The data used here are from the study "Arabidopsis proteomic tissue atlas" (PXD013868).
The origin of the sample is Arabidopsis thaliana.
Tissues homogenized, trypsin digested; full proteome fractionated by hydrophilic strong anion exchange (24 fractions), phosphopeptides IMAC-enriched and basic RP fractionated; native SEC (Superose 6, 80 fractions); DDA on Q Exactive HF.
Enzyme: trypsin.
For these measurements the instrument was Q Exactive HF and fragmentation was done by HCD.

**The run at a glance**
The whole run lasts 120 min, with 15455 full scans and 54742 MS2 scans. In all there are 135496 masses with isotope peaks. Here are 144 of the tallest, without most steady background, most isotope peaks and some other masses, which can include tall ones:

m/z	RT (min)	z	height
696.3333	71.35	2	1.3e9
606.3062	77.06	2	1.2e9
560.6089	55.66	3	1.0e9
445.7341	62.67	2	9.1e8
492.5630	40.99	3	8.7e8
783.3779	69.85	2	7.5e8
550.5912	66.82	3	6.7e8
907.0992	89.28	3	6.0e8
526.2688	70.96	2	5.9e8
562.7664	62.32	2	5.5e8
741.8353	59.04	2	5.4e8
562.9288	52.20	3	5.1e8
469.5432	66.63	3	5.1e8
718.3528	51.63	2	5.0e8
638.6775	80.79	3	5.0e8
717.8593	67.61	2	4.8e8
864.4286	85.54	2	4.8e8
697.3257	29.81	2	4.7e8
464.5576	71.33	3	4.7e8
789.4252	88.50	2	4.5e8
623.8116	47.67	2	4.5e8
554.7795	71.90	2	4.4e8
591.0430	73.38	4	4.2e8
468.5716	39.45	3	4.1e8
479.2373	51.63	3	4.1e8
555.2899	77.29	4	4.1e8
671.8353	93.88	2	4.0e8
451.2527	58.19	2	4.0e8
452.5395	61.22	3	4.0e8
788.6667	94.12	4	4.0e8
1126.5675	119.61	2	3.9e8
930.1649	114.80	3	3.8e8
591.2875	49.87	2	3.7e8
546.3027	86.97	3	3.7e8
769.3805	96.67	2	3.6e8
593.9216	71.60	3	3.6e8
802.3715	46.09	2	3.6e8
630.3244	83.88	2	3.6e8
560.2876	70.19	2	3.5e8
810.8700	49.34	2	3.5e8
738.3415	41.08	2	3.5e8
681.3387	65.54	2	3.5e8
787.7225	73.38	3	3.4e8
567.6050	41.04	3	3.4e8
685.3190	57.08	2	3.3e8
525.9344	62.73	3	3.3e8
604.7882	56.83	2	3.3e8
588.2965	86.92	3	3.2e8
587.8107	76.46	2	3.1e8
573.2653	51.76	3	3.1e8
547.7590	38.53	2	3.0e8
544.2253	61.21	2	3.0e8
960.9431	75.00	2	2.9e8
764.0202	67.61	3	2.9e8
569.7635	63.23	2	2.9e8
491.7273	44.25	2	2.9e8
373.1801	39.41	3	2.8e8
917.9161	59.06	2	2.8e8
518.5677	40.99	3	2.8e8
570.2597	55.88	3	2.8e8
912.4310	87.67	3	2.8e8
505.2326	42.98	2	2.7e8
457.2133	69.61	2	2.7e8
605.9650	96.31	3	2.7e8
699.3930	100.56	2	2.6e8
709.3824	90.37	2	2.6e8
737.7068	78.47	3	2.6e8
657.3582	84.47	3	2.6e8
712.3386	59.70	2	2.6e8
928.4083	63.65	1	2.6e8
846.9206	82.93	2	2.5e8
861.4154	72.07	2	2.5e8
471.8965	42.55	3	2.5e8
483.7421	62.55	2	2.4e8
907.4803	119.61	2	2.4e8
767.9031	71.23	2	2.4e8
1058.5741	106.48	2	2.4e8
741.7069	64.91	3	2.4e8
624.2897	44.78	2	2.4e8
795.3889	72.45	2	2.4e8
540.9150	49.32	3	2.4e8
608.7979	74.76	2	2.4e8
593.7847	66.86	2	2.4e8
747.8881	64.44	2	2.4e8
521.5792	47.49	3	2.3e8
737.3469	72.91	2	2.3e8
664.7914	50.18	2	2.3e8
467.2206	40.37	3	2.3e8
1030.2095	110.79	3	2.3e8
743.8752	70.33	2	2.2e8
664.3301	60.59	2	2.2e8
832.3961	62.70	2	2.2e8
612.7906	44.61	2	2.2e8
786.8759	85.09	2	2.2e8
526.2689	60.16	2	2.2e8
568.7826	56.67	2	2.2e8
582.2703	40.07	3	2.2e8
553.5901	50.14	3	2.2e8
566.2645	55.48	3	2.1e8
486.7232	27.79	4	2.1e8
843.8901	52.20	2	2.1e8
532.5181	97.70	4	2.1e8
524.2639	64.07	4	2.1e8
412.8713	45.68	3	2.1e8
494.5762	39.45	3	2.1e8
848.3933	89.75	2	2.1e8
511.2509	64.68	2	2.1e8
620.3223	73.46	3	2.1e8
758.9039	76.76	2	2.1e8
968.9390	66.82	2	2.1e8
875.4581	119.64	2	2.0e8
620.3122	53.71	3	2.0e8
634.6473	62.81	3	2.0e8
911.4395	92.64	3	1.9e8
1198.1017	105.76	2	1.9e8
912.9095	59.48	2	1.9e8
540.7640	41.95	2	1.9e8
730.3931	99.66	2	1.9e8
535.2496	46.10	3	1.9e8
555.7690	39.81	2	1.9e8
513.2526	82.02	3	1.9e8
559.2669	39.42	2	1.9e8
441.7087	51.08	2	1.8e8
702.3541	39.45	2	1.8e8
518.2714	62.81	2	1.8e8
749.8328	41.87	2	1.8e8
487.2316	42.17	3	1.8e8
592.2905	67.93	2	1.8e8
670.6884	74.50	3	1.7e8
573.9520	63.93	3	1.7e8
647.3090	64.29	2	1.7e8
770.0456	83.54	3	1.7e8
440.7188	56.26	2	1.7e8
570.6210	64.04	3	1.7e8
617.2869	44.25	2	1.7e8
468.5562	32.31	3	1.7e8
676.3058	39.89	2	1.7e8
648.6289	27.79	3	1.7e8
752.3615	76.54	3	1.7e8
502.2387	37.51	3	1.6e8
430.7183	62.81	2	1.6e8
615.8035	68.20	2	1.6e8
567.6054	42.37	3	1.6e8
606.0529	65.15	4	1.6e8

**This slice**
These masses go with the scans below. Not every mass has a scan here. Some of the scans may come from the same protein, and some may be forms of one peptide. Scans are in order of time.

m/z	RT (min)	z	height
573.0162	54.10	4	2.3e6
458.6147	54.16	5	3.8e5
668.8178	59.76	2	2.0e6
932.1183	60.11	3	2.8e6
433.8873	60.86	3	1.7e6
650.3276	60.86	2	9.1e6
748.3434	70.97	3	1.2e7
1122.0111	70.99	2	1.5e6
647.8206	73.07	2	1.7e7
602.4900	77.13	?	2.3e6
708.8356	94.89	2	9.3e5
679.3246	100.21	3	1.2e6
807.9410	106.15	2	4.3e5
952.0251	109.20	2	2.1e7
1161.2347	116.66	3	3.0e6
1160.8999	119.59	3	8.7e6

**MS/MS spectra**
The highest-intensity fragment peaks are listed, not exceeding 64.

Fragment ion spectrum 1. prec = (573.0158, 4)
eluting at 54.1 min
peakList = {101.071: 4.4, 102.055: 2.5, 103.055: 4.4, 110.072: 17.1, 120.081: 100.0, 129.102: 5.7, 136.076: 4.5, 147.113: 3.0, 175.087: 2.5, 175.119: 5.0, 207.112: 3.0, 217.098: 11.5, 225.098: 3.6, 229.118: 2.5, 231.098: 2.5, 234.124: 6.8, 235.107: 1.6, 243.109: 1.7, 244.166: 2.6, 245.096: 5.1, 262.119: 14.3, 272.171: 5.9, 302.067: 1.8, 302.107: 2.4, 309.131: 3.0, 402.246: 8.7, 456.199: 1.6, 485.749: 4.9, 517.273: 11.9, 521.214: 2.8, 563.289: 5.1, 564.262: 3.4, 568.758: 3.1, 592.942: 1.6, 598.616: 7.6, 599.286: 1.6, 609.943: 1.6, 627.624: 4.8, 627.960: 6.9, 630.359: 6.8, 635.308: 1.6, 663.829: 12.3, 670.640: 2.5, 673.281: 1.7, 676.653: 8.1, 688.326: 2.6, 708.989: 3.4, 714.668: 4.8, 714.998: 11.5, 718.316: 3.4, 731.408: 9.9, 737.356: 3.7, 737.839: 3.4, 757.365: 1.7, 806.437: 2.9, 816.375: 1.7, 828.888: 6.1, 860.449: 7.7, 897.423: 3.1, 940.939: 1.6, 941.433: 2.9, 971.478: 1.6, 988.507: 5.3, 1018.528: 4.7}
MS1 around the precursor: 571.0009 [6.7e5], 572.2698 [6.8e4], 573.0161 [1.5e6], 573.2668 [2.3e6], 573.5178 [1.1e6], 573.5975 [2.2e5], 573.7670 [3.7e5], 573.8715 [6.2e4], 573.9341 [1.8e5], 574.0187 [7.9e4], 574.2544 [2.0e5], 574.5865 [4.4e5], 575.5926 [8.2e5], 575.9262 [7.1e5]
Match: FNFSHGSHSYHQETLDNLR
Chance of being right: 99%
Fragment assignments: 101.07 -> imm(Q), 102.06 -> imm(E), 110.07 -> imm(H), 120.08 -> imm(F), 136.08 -> imm(Y), 175.12 -> y1, 207.11 -> int FS-CO, 217.10 -> int FS-H2O, 225.10 -> int SH, 229.12 -> int LD, 231.10 -> int ET, 234.12 -> a2, 235.11 -> int FS, 245.10 -> b2-NH3, 262.12 -> b2, 402.25 -> y3, 485.75 -> y8-H2O^2+, 517.27 -> y4, 563.29 -> y9^2+, 568.76 -> precursor-NH3^4+, 598.62 -> y15^3+, 627.62 -> y16^3+, 627.96 -> y16^3+ isotope, 630.36 -> y5, 673.28 -> b6-NH3, 676.65 -> y17^3+, 714.67 -> y18^3+, 715.00 -> y18^3+ isotope, 731.41 -> y6, 828.89 -> y14^2+, 860.45 -> y7, 897.42 -> y15^2+, 940.94 -> y16^2+, 941.43 -> y16^2+ isotope, 971.48 -> y8-NH3, 988.51 -> y8

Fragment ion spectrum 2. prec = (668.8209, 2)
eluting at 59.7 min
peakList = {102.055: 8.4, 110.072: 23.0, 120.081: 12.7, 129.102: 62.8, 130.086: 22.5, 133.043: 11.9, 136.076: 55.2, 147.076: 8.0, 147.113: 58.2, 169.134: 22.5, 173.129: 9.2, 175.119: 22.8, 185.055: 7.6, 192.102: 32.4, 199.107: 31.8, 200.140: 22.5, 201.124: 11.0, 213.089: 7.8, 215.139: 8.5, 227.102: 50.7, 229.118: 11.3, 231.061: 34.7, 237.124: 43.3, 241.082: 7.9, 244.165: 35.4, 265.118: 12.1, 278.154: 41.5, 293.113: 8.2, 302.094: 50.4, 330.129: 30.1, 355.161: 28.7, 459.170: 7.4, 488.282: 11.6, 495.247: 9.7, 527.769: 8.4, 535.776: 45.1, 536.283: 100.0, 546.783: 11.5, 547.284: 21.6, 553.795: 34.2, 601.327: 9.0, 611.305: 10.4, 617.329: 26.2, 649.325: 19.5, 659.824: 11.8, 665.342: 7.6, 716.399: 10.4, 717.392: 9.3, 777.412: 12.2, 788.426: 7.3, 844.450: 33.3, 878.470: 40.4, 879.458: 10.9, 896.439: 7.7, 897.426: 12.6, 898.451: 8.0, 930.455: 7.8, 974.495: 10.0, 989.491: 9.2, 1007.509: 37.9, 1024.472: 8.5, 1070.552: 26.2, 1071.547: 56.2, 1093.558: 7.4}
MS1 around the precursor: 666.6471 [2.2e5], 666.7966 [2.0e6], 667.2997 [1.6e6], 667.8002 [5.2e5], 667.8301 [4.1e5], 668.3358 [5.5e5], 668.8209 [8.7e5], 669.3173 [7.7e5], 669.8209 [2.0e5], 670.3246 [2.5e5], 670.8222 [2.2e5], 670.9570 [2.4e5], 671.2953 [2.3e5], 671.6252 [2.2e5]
Match: DDVETKIEEMK
Chance of being right: 99%
Fragment assignments: 102.06 -> imm(E), 129.10 -> y1-H2O, 130.09 -> y1-NH3, 147.11 -> y1, 231.06 -> b2, 278.15 -> y2, 330.13 -> b3, 459.17 -> b4, 495.25 -> y8-H2O^2+, 553.80 -> y9^2+, 611.31 -> y10^2+, 649.33 -> y5, 659.82 -> precursor-H2O^2+, 777.41 -> y6, 878.47 -> y7, 930.46 -> b8, 989.49 -> y8-H2O, 1007.51 -> y8
Probably co-isolated: YTPEQVEALER [z=2] - 175.12 -> y1, 265.12 -> b2, 488.28 -> y4, 617.33 -> y5, 716.40 -> y6, 844.45 -> y7, 1070.55 -> y9

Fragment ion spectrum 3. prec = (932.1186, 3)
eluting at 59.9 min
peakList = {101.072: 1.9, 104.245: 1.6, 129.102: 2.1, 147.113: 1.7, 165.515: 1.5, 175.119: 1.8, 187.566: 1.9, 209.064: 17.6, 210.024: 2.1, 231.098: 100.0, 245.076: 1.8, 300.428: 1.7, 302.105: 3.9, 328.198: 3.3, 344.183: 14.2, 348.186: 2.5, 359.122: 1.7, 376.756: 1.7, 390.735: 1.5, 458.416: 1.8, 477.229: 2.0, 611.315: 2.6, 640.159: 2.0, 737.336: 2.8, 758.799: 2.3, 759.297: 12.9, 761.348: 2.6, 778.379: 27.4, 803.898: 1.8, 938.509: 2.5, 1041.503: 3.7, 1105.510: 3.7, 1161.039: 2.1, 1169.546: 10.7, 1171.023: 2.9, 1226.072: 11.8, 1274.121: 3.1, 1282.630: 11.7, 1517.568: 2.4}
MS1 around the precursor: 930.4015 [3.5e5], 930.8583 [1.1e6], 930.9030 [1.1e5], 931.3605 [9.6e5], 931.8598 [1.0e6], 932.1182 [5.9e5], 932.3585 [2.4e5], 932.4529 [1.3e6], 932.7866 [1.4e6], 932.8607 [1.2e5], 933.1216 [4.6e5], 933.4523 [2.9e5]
Match: KQAPGSGPSKPTIETEGDADNEQILPD
Chance of being right: 60%
Fragment assignments: 101.07 -> imm(Q), 231.10 -> y2, 328.20 -> b3, 344.18 -> y3, 359.12 -> int DNE, 938.51 -> b10, 1105.51 -> b22^2+, 1161.04 -> b23-NH3^2+, 1169.55 -> b23^2+, 1274.12 -> b25-NH3^2+, 1282.63 -> b25^2+

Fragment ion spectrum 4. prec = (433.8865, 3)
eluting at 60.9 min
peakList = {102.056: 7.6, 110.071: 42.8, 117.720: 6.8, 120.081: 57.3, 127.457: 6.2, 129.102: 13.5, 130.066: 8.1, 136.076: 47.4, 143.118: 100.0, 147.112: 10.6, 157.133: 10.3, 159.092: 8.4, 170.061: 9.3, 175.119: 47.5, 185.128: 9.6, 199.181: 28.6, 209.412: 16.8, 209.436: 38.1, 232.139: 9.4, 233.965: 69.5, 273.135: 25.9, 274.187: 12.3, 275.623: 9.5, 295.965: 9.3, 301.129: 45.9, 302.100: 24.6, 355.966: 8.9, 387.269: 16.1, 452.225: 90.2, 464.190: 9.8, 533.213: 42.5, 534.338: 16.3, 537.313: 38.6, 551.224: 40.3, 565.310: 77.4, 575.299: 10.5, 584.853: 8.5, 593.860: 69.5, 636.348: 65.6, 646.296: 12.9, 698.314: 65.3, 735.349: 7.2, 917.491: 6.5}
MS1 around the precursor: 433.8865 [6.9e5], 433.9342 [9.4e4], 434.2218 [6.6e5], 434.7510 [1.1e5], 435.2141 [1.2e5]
Match: HYYSIAINYR
Chance of being right: 99%
Fragment assignments: 110.07 -> imm(H), 136.08 -> imm(Y), 157.13 -> int IA-CO, 175.12 -> y1, 185.13 -> int IA, 273.14 -> a2, 301.13 -> b2, 452.23 -> y3, 464.19 -> b3, 533.21 -> b4-H2O, 551.22 -> b4, 565.31 -> y4, 636.35 -> y5, 646.30 -> b5-H2O, 735.35 -> b6

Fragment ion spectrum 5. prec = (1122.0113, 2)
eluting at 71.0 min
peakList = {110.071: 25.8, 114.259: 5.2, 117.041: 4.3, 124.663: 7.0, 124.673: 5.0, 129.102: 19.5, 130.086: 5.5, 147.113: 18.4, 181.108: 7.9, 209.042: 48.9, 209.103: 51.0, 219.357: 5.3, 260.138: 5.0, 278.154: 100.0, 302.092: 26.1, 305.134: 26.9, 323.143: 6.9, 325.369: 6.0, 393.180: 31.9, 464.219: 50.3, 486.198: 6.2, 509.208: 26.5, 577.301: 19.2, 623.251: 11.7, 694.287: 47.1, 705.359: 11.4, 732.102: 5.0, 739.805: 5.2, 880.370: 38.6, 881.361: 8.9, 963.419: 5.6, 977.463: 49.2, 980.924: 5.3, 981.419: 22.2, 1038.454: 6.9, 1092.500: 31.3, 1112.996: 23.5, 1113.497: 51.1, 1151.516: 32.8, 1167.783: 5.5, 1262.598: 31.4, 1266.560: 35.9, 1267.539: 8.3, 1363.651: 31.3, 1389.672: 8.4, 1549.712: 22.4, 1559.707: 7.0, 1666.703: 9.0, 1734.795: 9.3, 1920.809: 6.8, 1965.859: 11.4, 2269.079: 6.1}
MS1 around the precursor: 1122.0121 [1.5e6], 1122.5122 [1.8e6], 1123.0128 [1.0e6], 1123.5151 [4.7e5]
Match: HANGENAWTGIDGNTGAIADMK
Chance of being right: 99%
Fragment assignments: 110.07 -> imm(H), 129.10 -> y1-H2O, 130.09 -> y1-NH3, 147.11 -> y1, 181.11 -> a2, 209.10 -> b2, 278.15 -> y2, 305.13 -> b3-H2O, 323.14 -> b3, 393.18 -> y3, 464.22 -> y4, 509.21 -> b5, 577.30 -> y5, 623.25 -> b6, 694.29 -> b7, 705.36 -> y7, 880.37 -> b8, 963.42 -> b9-H2O, 977.46 -> y10, 981.42 -> b9, 1038.45 -> b10, 1092.50 -> y11, 1113.00 -> precursor-H2O^2+, 1113.50 -> precursor-NH3^2+, 1151.52 -> b11, 1262.60 -> y13, 1266.56 -> b12, 1363.65 -> y14, 1549.71 -> y15, 1666.70 -> b17, 1734.80 -> y17, 1965.86 -> b20

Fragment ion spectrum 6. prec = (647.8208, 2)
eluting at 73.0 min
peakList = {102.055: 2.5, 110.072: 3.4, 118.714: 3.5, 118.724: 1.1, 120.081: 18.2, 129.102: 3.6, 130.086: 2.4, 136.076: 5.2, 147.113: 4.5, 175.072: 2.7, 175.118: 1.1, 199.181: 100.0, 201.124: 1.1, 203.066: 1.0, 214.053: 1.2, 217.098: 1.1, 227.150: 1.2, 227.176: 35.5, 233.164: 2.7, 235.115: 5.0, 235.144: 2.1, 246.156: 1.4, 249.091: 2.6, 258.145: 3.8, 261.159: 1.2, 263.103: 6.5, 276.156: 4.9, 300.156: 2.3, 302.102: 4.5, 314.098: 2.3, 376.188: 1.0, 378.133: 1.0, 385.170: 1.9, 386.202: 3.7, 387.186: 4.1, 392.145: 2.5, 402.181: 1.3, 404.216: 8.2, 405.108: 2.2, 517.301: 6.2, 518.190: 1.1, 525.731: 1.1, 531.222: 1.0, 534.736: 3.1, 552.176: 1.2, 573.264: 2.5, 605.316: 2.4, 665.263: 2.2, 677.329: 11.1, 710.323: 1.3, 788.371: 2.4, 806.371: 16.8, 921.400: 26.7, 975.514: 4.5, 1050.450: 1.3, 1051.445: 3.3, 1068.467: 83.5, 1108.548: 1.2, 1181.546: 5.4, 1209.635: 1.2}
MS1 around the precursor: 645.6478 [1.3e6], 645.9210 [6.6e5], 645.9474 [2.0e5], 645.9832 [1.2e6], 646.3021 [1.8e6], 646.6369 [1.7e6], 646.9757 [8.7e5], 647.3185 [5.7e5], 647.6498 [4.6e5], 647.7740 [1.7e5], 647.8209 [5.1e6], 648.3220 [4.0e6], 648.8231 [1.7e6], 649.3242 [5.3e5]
Match: LIFDEC[Carbamidomethyl]LQEK
Chance of being right: 99%
Fragment assignments: 102.06 -> imm(E), 120.08 -> imm(F), 129.10 -> y1-H2O, 130.09 -> y1-NH3, 147.11 -> y1, 199.18 -> a2, 227.18 -> b2, 233.16 -> int IF-CO, 258.15 -> y2-H2O, 261.16 -> int IF, 263.10 -> int FD, 276.16 -> y2, 376.19 -> int IFD, 386.20 -> y3-H2O, 387.19 -> y3-NH3, 392.15 -> int FDE, 402.18 -> int C[Carbamidomethyl]LQ, 404.22 -> y3, 405.11 -> int DEC[Carbamidomethyl], 517.30 -> y4, 518.19 -> int DEC[Carbamidomethyl]L, 525.73 -> y8-H2O^2+, 531.22 -> int EC[Carbamidomethyl]LQ, 534.74 -> y8^2+, 552.18 -> int FDEC[Carbamidomethyl], 677.33 -> y5, 806.37 -> y6, 921.40 -> y7, 1050.45 -> y8-H2O, 1051.45 -> y8-NH3, 1068.47 -> y8, 1181.55 -> y9

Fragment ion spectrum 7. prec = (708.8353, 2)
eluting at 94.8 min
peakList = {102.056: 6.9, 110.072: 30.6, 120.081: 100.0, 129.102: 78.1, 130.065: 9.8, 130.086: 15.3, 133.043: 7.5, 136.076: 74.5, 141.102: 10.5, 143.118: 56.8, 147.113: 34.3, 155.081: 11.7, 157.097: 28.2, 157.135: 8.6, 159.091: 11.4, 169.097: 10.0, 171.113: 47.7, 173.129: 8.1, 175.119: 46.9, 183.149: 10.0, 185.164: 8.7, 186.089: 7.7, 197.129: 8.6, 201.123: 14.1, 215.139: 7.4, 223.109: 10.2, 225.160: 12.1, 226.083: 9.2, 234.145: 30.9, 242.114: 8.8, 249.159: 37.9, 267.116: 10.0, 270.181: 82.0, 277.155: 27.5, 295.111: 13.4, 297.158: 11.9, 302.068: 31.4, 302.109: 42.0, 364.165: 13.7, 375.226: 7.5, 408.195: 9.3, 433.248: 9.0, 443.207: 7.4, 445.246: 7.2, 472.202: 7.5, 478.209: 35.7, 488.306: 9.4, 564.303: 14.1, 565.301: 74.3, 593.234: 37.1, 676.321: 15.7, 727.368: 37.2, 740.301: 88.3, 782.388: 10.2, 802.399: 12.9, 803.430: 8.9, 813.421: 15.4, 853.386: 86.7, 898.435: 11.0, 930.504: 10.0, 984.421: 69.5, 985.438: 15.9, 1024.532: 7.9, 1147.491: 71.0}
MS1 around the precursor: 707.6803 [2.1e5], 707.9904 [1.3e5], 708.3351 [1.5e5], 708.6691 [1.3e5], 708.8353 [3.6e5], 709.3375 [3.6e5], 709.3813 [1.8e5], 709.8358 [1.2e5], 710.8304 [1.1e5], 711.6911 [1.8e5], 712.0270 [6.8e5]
Match: GVIYMLFDNC[Carbamidomethyl]GK
Chance of being right: 99%
Fragment assignments: 120.08 -> imm(F), 129.10 -> a2, 130.09 -> y1-NH3, 133.04 -> imm(C(cam)), 136.08 -> imm(Y), 147.11 -> y1, 157.10 -> b2, 249.16 -> int IY-CO, 267.12 -> int YM-CO, 270.18 -> b3, 277.16 -> int IY, 295.11 -> int YM, 364.17 -> y3, 408.20 -> int IYM, 433.25 -> b4, 478.21 -> y4, 593.23 -> y5, 740.30 -> y6, 853.39 -> y7, 984.42 -> y8, 1147.49 -> y9

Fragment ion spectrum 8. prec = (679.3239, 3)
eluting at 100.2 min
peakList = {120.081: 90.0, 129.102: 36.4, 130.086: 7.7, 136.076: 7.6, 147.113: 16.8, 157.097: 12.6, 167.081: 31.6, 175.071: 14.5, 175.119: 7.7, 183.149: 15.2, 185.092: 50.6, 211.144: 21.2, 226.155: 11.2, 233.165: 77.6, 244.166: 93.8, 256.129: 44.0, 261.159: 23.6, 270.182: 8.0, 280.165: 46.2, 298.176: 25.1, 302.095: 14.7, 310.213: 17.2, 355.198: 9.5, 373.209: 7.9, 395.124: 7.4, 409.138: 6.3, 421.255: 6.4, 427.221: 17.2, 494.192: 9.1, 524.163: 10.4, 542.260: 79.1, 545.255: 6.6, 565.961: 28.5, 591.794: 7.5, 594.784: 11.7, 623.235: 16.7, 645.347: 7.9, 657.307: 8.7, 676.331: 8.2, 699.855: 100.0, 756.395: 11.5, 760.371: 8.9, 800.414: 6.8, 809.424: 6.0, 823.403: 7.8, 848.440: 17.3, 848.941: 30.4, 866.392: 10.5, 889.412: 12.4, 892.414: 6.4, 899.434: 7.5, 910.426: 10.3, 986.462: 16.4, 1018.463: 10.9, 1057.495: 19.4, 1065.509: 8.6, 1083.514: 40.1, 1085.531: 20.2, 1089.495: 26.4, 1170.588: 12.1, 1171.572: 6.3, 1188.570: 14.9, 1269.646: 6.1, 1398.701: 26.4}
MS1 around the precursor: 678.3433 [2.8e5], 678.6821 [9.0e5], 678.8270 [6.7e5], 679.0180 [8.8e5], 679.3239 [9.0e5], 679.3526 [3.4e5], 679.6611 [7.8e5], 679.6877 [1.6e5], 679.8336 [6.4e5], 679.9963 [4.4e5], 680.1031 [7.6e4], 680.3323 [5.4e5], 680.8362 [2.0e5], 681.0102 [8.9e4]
Match: KIGDDFFSFIVDC[Trioxidation]KEPK
Chance of being right: 70%
Fragment assignments: 120.08 -> imm(F), 129.10 -> y1-H2O, 130.09 -> y1-NH3, 147.11 -> y1, 226.16 -> y2-H2O, 244.17 -> y2, 256.13 -> b5-H2O^2+, 355.20 -> y3-H2O, 373.21 -> y3, 395.12 -> int DC[Trioxidation]K, 409.14 -> int C[Trioxidation]KE, 494.19 -> int VDC[Trioxidation]K, 524.16 -> int DC[Trioxidation]KE, 676.33 -> b6, 823.40 -> b7, 866.39 -> y7, 892.41 -> b8-H2O, 910.43 -> b8, 1057.50 -> b9, 1170.59 -> b10, 1269.65 -> b11

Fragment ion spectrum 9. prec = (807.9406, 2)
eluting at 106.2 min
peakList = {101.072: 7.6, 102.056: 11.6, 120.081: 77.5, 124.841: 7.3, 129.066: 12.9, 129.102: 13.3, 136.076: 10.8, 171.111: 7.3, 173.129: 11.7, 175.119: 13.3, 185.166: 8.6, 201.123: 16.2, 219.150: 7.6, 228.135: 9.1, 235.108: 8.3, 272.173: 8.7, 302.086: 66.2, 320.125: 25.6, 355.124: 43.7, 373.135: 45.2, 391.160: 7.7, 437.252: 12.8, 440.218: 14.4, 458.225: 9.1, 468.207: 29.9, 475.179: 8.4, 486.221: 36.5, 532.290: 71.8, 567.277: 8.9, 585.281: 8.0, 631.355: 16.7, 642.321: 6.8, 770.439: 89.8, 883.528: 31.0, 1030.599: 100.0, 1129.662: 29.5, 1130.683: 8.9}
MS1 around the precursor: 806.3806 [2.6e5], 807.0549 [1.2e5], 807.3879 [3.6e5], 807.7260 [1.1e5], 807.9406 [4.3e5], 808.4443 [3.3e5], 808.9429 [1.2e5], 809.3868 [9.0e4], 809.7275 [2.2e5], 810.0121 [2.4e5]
Match: EENLVFLPGDALGLK
Chance of being right: 90%
Fragment assignments: 102.06 -> a1, 120.08 -> imm(F), 129.10 -> y1-H2O, 171.11 -> int LG, 228.14 -> int NL, 355.12 -> b3-H2O, 373.14 -> b3, 458.23 -> a4, 468.21 -> b4-H2O, 486.22 -> b4, 567.28 -> b5-H2O, 585.28 -> b5, 770.44 -> y8, 883.53 -> y9, 1030.60 -> y10, 1129.66 -> y11

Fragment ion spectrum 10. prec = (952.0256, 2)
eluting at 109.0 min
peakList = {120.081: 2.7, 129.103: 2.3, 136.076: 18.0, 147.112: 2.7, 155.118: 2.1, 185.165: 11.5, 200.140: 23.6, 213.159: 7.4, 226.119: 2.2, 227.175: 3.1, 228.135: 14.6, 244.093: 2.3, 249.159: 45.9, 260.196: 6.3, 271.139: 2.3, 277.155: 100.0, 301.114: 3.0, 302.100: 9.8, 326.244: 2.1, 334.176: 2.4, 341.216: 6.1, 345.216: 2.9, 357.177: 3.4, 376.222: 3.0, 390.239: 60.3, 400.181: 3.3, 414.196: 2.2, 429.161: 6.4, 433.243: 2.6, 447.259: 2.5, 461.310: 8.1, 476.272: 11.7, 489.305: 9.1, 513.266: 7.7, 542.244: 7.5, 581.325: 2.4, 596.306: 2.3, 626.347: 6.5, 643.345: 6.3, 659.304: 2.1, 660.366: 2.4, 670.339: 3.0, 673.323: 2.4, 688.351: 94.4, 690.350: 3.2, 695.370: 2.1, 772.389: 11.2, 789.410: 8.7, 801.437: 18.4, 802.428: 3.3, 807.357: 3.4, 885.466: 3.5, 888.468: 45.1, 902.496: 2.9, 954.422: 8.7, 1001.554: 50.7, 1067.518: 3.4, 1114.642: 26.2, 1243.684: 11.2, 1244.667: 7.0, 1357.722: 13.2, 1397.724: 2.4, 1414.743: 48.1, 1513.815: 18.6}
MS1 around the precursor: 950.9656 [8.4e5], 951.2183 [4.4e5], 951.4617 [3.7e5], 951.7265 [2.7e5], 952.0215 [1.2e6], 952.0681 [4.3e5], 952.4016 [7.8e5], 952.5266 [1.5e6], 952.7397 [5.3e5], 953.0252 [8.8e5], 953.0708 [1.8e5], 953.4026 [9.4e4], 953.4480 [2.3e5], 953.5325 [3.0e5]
Match: YLLVGNEILSLPDSELK
Chance of being right: 99%
Fragment assignments: 129.10 -> y1-H2O, 136.08 -> imm(Y), 147.11 -> y1, 185.17 -> int LV-CO, 213.16 -> int LV, 227.18 -> int LL, 244.09 -> int NE, 249.16 -> a2, 260.20 -> y2, 271.14 -> int VGN, 277.16 -> b2, 301.11 -> int GNE, 326.24 -> int LLV, 357.18 -> int NEI, 390.24 -> b3, 400.18 -> int VGNE, 414.20 -> int GNEI, 429.16 -> int PDSE, 461.31 -> a4, 476.27 -> y4, 489.31 -> b4, 542.24 -> int PDSEL, 643.35 -> b6-NH3, 660.37 -> b6, 670.34 -> y6-H2O, 688.35 -> y6, 772.39 -> b7-NH3, 789.41 -> b7, 801.44 -> y7, 885.47 -> b8-NH3, 888.47 -> y8, 902.50 -> b8, 1001.55 -> y9, 1114.64 -> y10, 1243.68 -> y11, 1357.72 -> y12, 1397.72 -> y13-NH3, 1414.74 -> y13, 1513.82 -> y14

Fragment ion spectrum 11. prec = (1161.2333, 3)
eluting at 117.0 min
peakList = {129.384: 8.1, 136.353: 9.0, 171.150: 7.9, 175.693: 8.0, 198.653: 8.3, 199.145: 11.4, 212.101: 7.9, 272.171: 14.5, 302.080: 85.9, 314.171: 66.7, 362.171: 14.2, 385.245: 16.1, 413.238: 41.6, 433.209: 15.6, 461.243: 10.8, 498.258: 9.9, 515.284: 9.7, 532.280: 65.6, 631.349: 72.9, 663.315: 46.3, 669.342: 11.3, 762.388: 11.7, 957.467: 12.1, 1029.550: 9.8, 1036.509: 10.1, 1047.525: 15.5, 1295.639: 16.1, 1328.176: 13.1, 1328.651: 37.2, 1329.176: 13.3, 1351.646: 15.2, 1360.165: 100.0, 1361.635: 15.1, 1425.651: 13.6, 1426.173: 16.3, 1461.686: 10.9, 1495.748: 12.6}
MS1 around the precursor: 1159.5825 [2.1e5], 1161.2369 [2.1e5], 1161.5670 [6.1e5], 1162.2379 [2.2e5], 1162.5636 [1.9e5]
Match: VVDVFAMPQSGTGVSVEAVDHVFQTNM[Oxidation]LDMLK with an M+1 precursor
Chance of being right: 30%
Alternatives: VVDVFAMPQSGTGVSVEAVDHVFQTNMLDM[Oxidation]LK with an M+1 precursor (confidence 25%)
The doubt is over which residue is modified.
Fragment assignments (best match): 171.15 -> a2, 199.15 -> b2, 314.17 -> b3, 362.17 -> int DVF, 385.25 -> a4, 413.24 -> b4, 433.21 -> int DVFA, 461.24 -> int VDVF, 631.35 -> b6, 669.34 -> y11-H2O^2+, 762.39 -> b7, 1351.65 -> y25-NH3^2+, 1360.17 -> y25^2+

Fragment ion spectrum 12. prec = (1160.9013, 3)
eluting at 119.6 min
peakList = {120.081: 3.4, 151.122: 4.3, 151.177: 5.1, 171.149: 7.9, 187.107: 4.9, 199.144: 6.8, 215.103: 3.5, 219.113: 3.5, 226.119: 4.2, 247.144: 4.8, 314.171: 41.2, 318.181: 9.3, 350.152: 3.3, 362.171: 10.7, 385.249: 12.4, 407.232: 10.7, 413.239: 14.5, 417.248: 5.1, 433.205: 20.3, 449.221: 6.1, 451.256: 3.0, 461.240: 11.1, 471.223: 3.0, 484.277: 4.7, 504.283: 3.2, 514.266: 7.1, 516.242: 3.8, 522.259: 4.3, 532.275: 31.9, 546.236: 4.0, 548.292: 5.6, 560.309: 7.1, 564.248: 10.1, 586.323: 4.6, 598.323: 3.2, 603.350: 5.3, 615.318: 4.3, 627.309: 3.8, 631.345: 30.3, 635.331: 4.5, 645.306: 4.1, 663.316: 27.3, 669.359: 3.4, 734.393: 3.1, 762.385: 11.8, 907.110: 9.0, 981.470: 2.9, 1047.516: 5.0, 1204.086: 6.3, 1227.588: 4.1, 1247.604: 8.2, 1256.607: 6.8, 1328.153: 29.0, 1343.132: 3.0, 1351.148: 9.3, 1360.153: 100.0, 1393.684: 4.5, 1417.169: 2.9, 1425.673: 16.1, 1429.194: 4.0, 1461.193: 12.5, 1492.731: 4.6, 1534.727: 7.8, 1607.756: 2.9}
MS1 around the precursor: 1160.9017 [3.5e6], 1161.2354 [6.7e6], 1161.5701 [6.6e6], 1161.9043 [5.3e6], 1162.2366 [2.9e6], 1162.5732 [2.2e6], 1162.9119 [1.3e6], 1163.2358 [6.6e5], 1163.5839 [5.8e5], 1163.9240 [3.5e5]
Match: VVDVFAMPQSGTGVSVEAVDHVFQTNMLDM[Oxidation]LK
Chance of being right: 90%
Fragment assignments: 120.08 -> imm(F), 171.15 -> a2, 187.11 -> int VS, 199.14 -> b2, 215.10 -> int VD, 219.11 -> int FA, 226.12 -> int PQ, 247.14 -> int VF, 314.17 -> b3, 318.18 -> int VFA, 350.15 -> int FAM, 362.17 -> int DVF, 407.23 -> y3, 413.24 -> b4, 433.21 -> int DVFA, 449.22 -> int VFAM, 461.24 -> int VDVF, 471.22 -> int PQSGT, 522.26 -> y4, 560.31 -> b5, 603.35 -> a6, 631.35 -> b6, 734.39 -> a7, 762.39 -> b7, 981.47 -> y8, 1204.09 -> y22^2+, 1247.60 -> y23^2+, 1256.61 -> y10, 1328.15 -> y25-CH4SO^2+, 1351.15 -> y25-H2O^2+, 1360.15 -> y25^2+, 1393.68 -> y26-CH4SO^2+, 1417.17 -> y26-NH3^2+, 1425.67 -> y26^2+, 1429.19 -> y27-CH4SO^2+, 1461.19 -> y27^2+, 1492.73 -> y12, 1534.73 -> y28^2+, 1607.76 -> y13

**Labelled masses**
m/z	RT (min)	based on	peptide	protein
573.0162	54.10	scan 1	FNFSHGSHSYHQETLDNLR	a variant or close relative of Pyruvate kinase (Q0WN17)
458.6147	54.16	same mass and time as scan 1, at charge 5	FNFSHGSHSYHQETLDNLR	a variant or close relative of Pyruvate kinase (Q0WN17)
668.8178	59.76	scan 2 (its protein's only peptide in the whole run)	DDVETKIEEMK	PFD4 (rests on one peptide)
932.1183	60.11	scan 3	KQAPGSGPSKPTIETEGDADNEQILPD (uncertain)	CCT3, if the peptide is right
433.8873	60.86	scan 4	HYYSIAINYR	RPN11
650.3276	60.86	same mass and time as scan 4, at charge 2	HYYSIAINYR	RPN11
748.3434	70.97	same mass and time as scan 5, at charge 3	HANGENAWTGIDGNTGAIADMK	CCT3
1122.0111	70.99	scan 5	HANGENAWTGIDGNTGAIADMK	CCT3
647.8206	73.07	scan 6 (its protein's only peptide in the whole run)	LIFDEC[Carbamidomethyl]LQEK	MAD1 (rests on one peptide)
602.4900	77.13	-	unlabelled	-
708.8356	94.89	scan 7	GVIYMLFDNC[Carbamidomethyl]GK	SUR1
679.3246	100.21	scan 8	KIGDDFFSFIVDC[Trioxidation]KEPK (uncertain)	CCT3, if the peptide is right
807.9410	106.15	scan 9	EENLVFLPGDALGLK	SUR1
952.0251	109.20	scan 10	YLLVGNEILSLPDSELK	glucan endo-1,3-beta-D-glucosidase (Q8LB06)
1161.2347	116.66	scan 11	VVDVFAMPQSGTGVSVEAVDHVFQTNM[Oxidation]LDMLK with an M+1 precursor (only a guess)	RPN11, if the peptide is right
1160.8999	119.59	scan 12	VVDVFAMPQSGTGVSVEAVDHVFQTNMLDM[Oxidation]LK	RPN11

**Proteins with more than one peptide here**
- Scans 4 and 12: 2 peptides of 26S proteasome non-ATPase regulatory subunit 14 homolog (RPN11, Q9LT08). These scans cover residues 68-99 and 198-207 of its 308 residues. Scan 11 may belong here too.
- Scans 7 and 9: 2 peptides of S-alkyl-thiohydroximate lyase SUR1 (SUR1, Q9SIV0). These scans cover residues 51-62 and 397-411 of its 462 residues.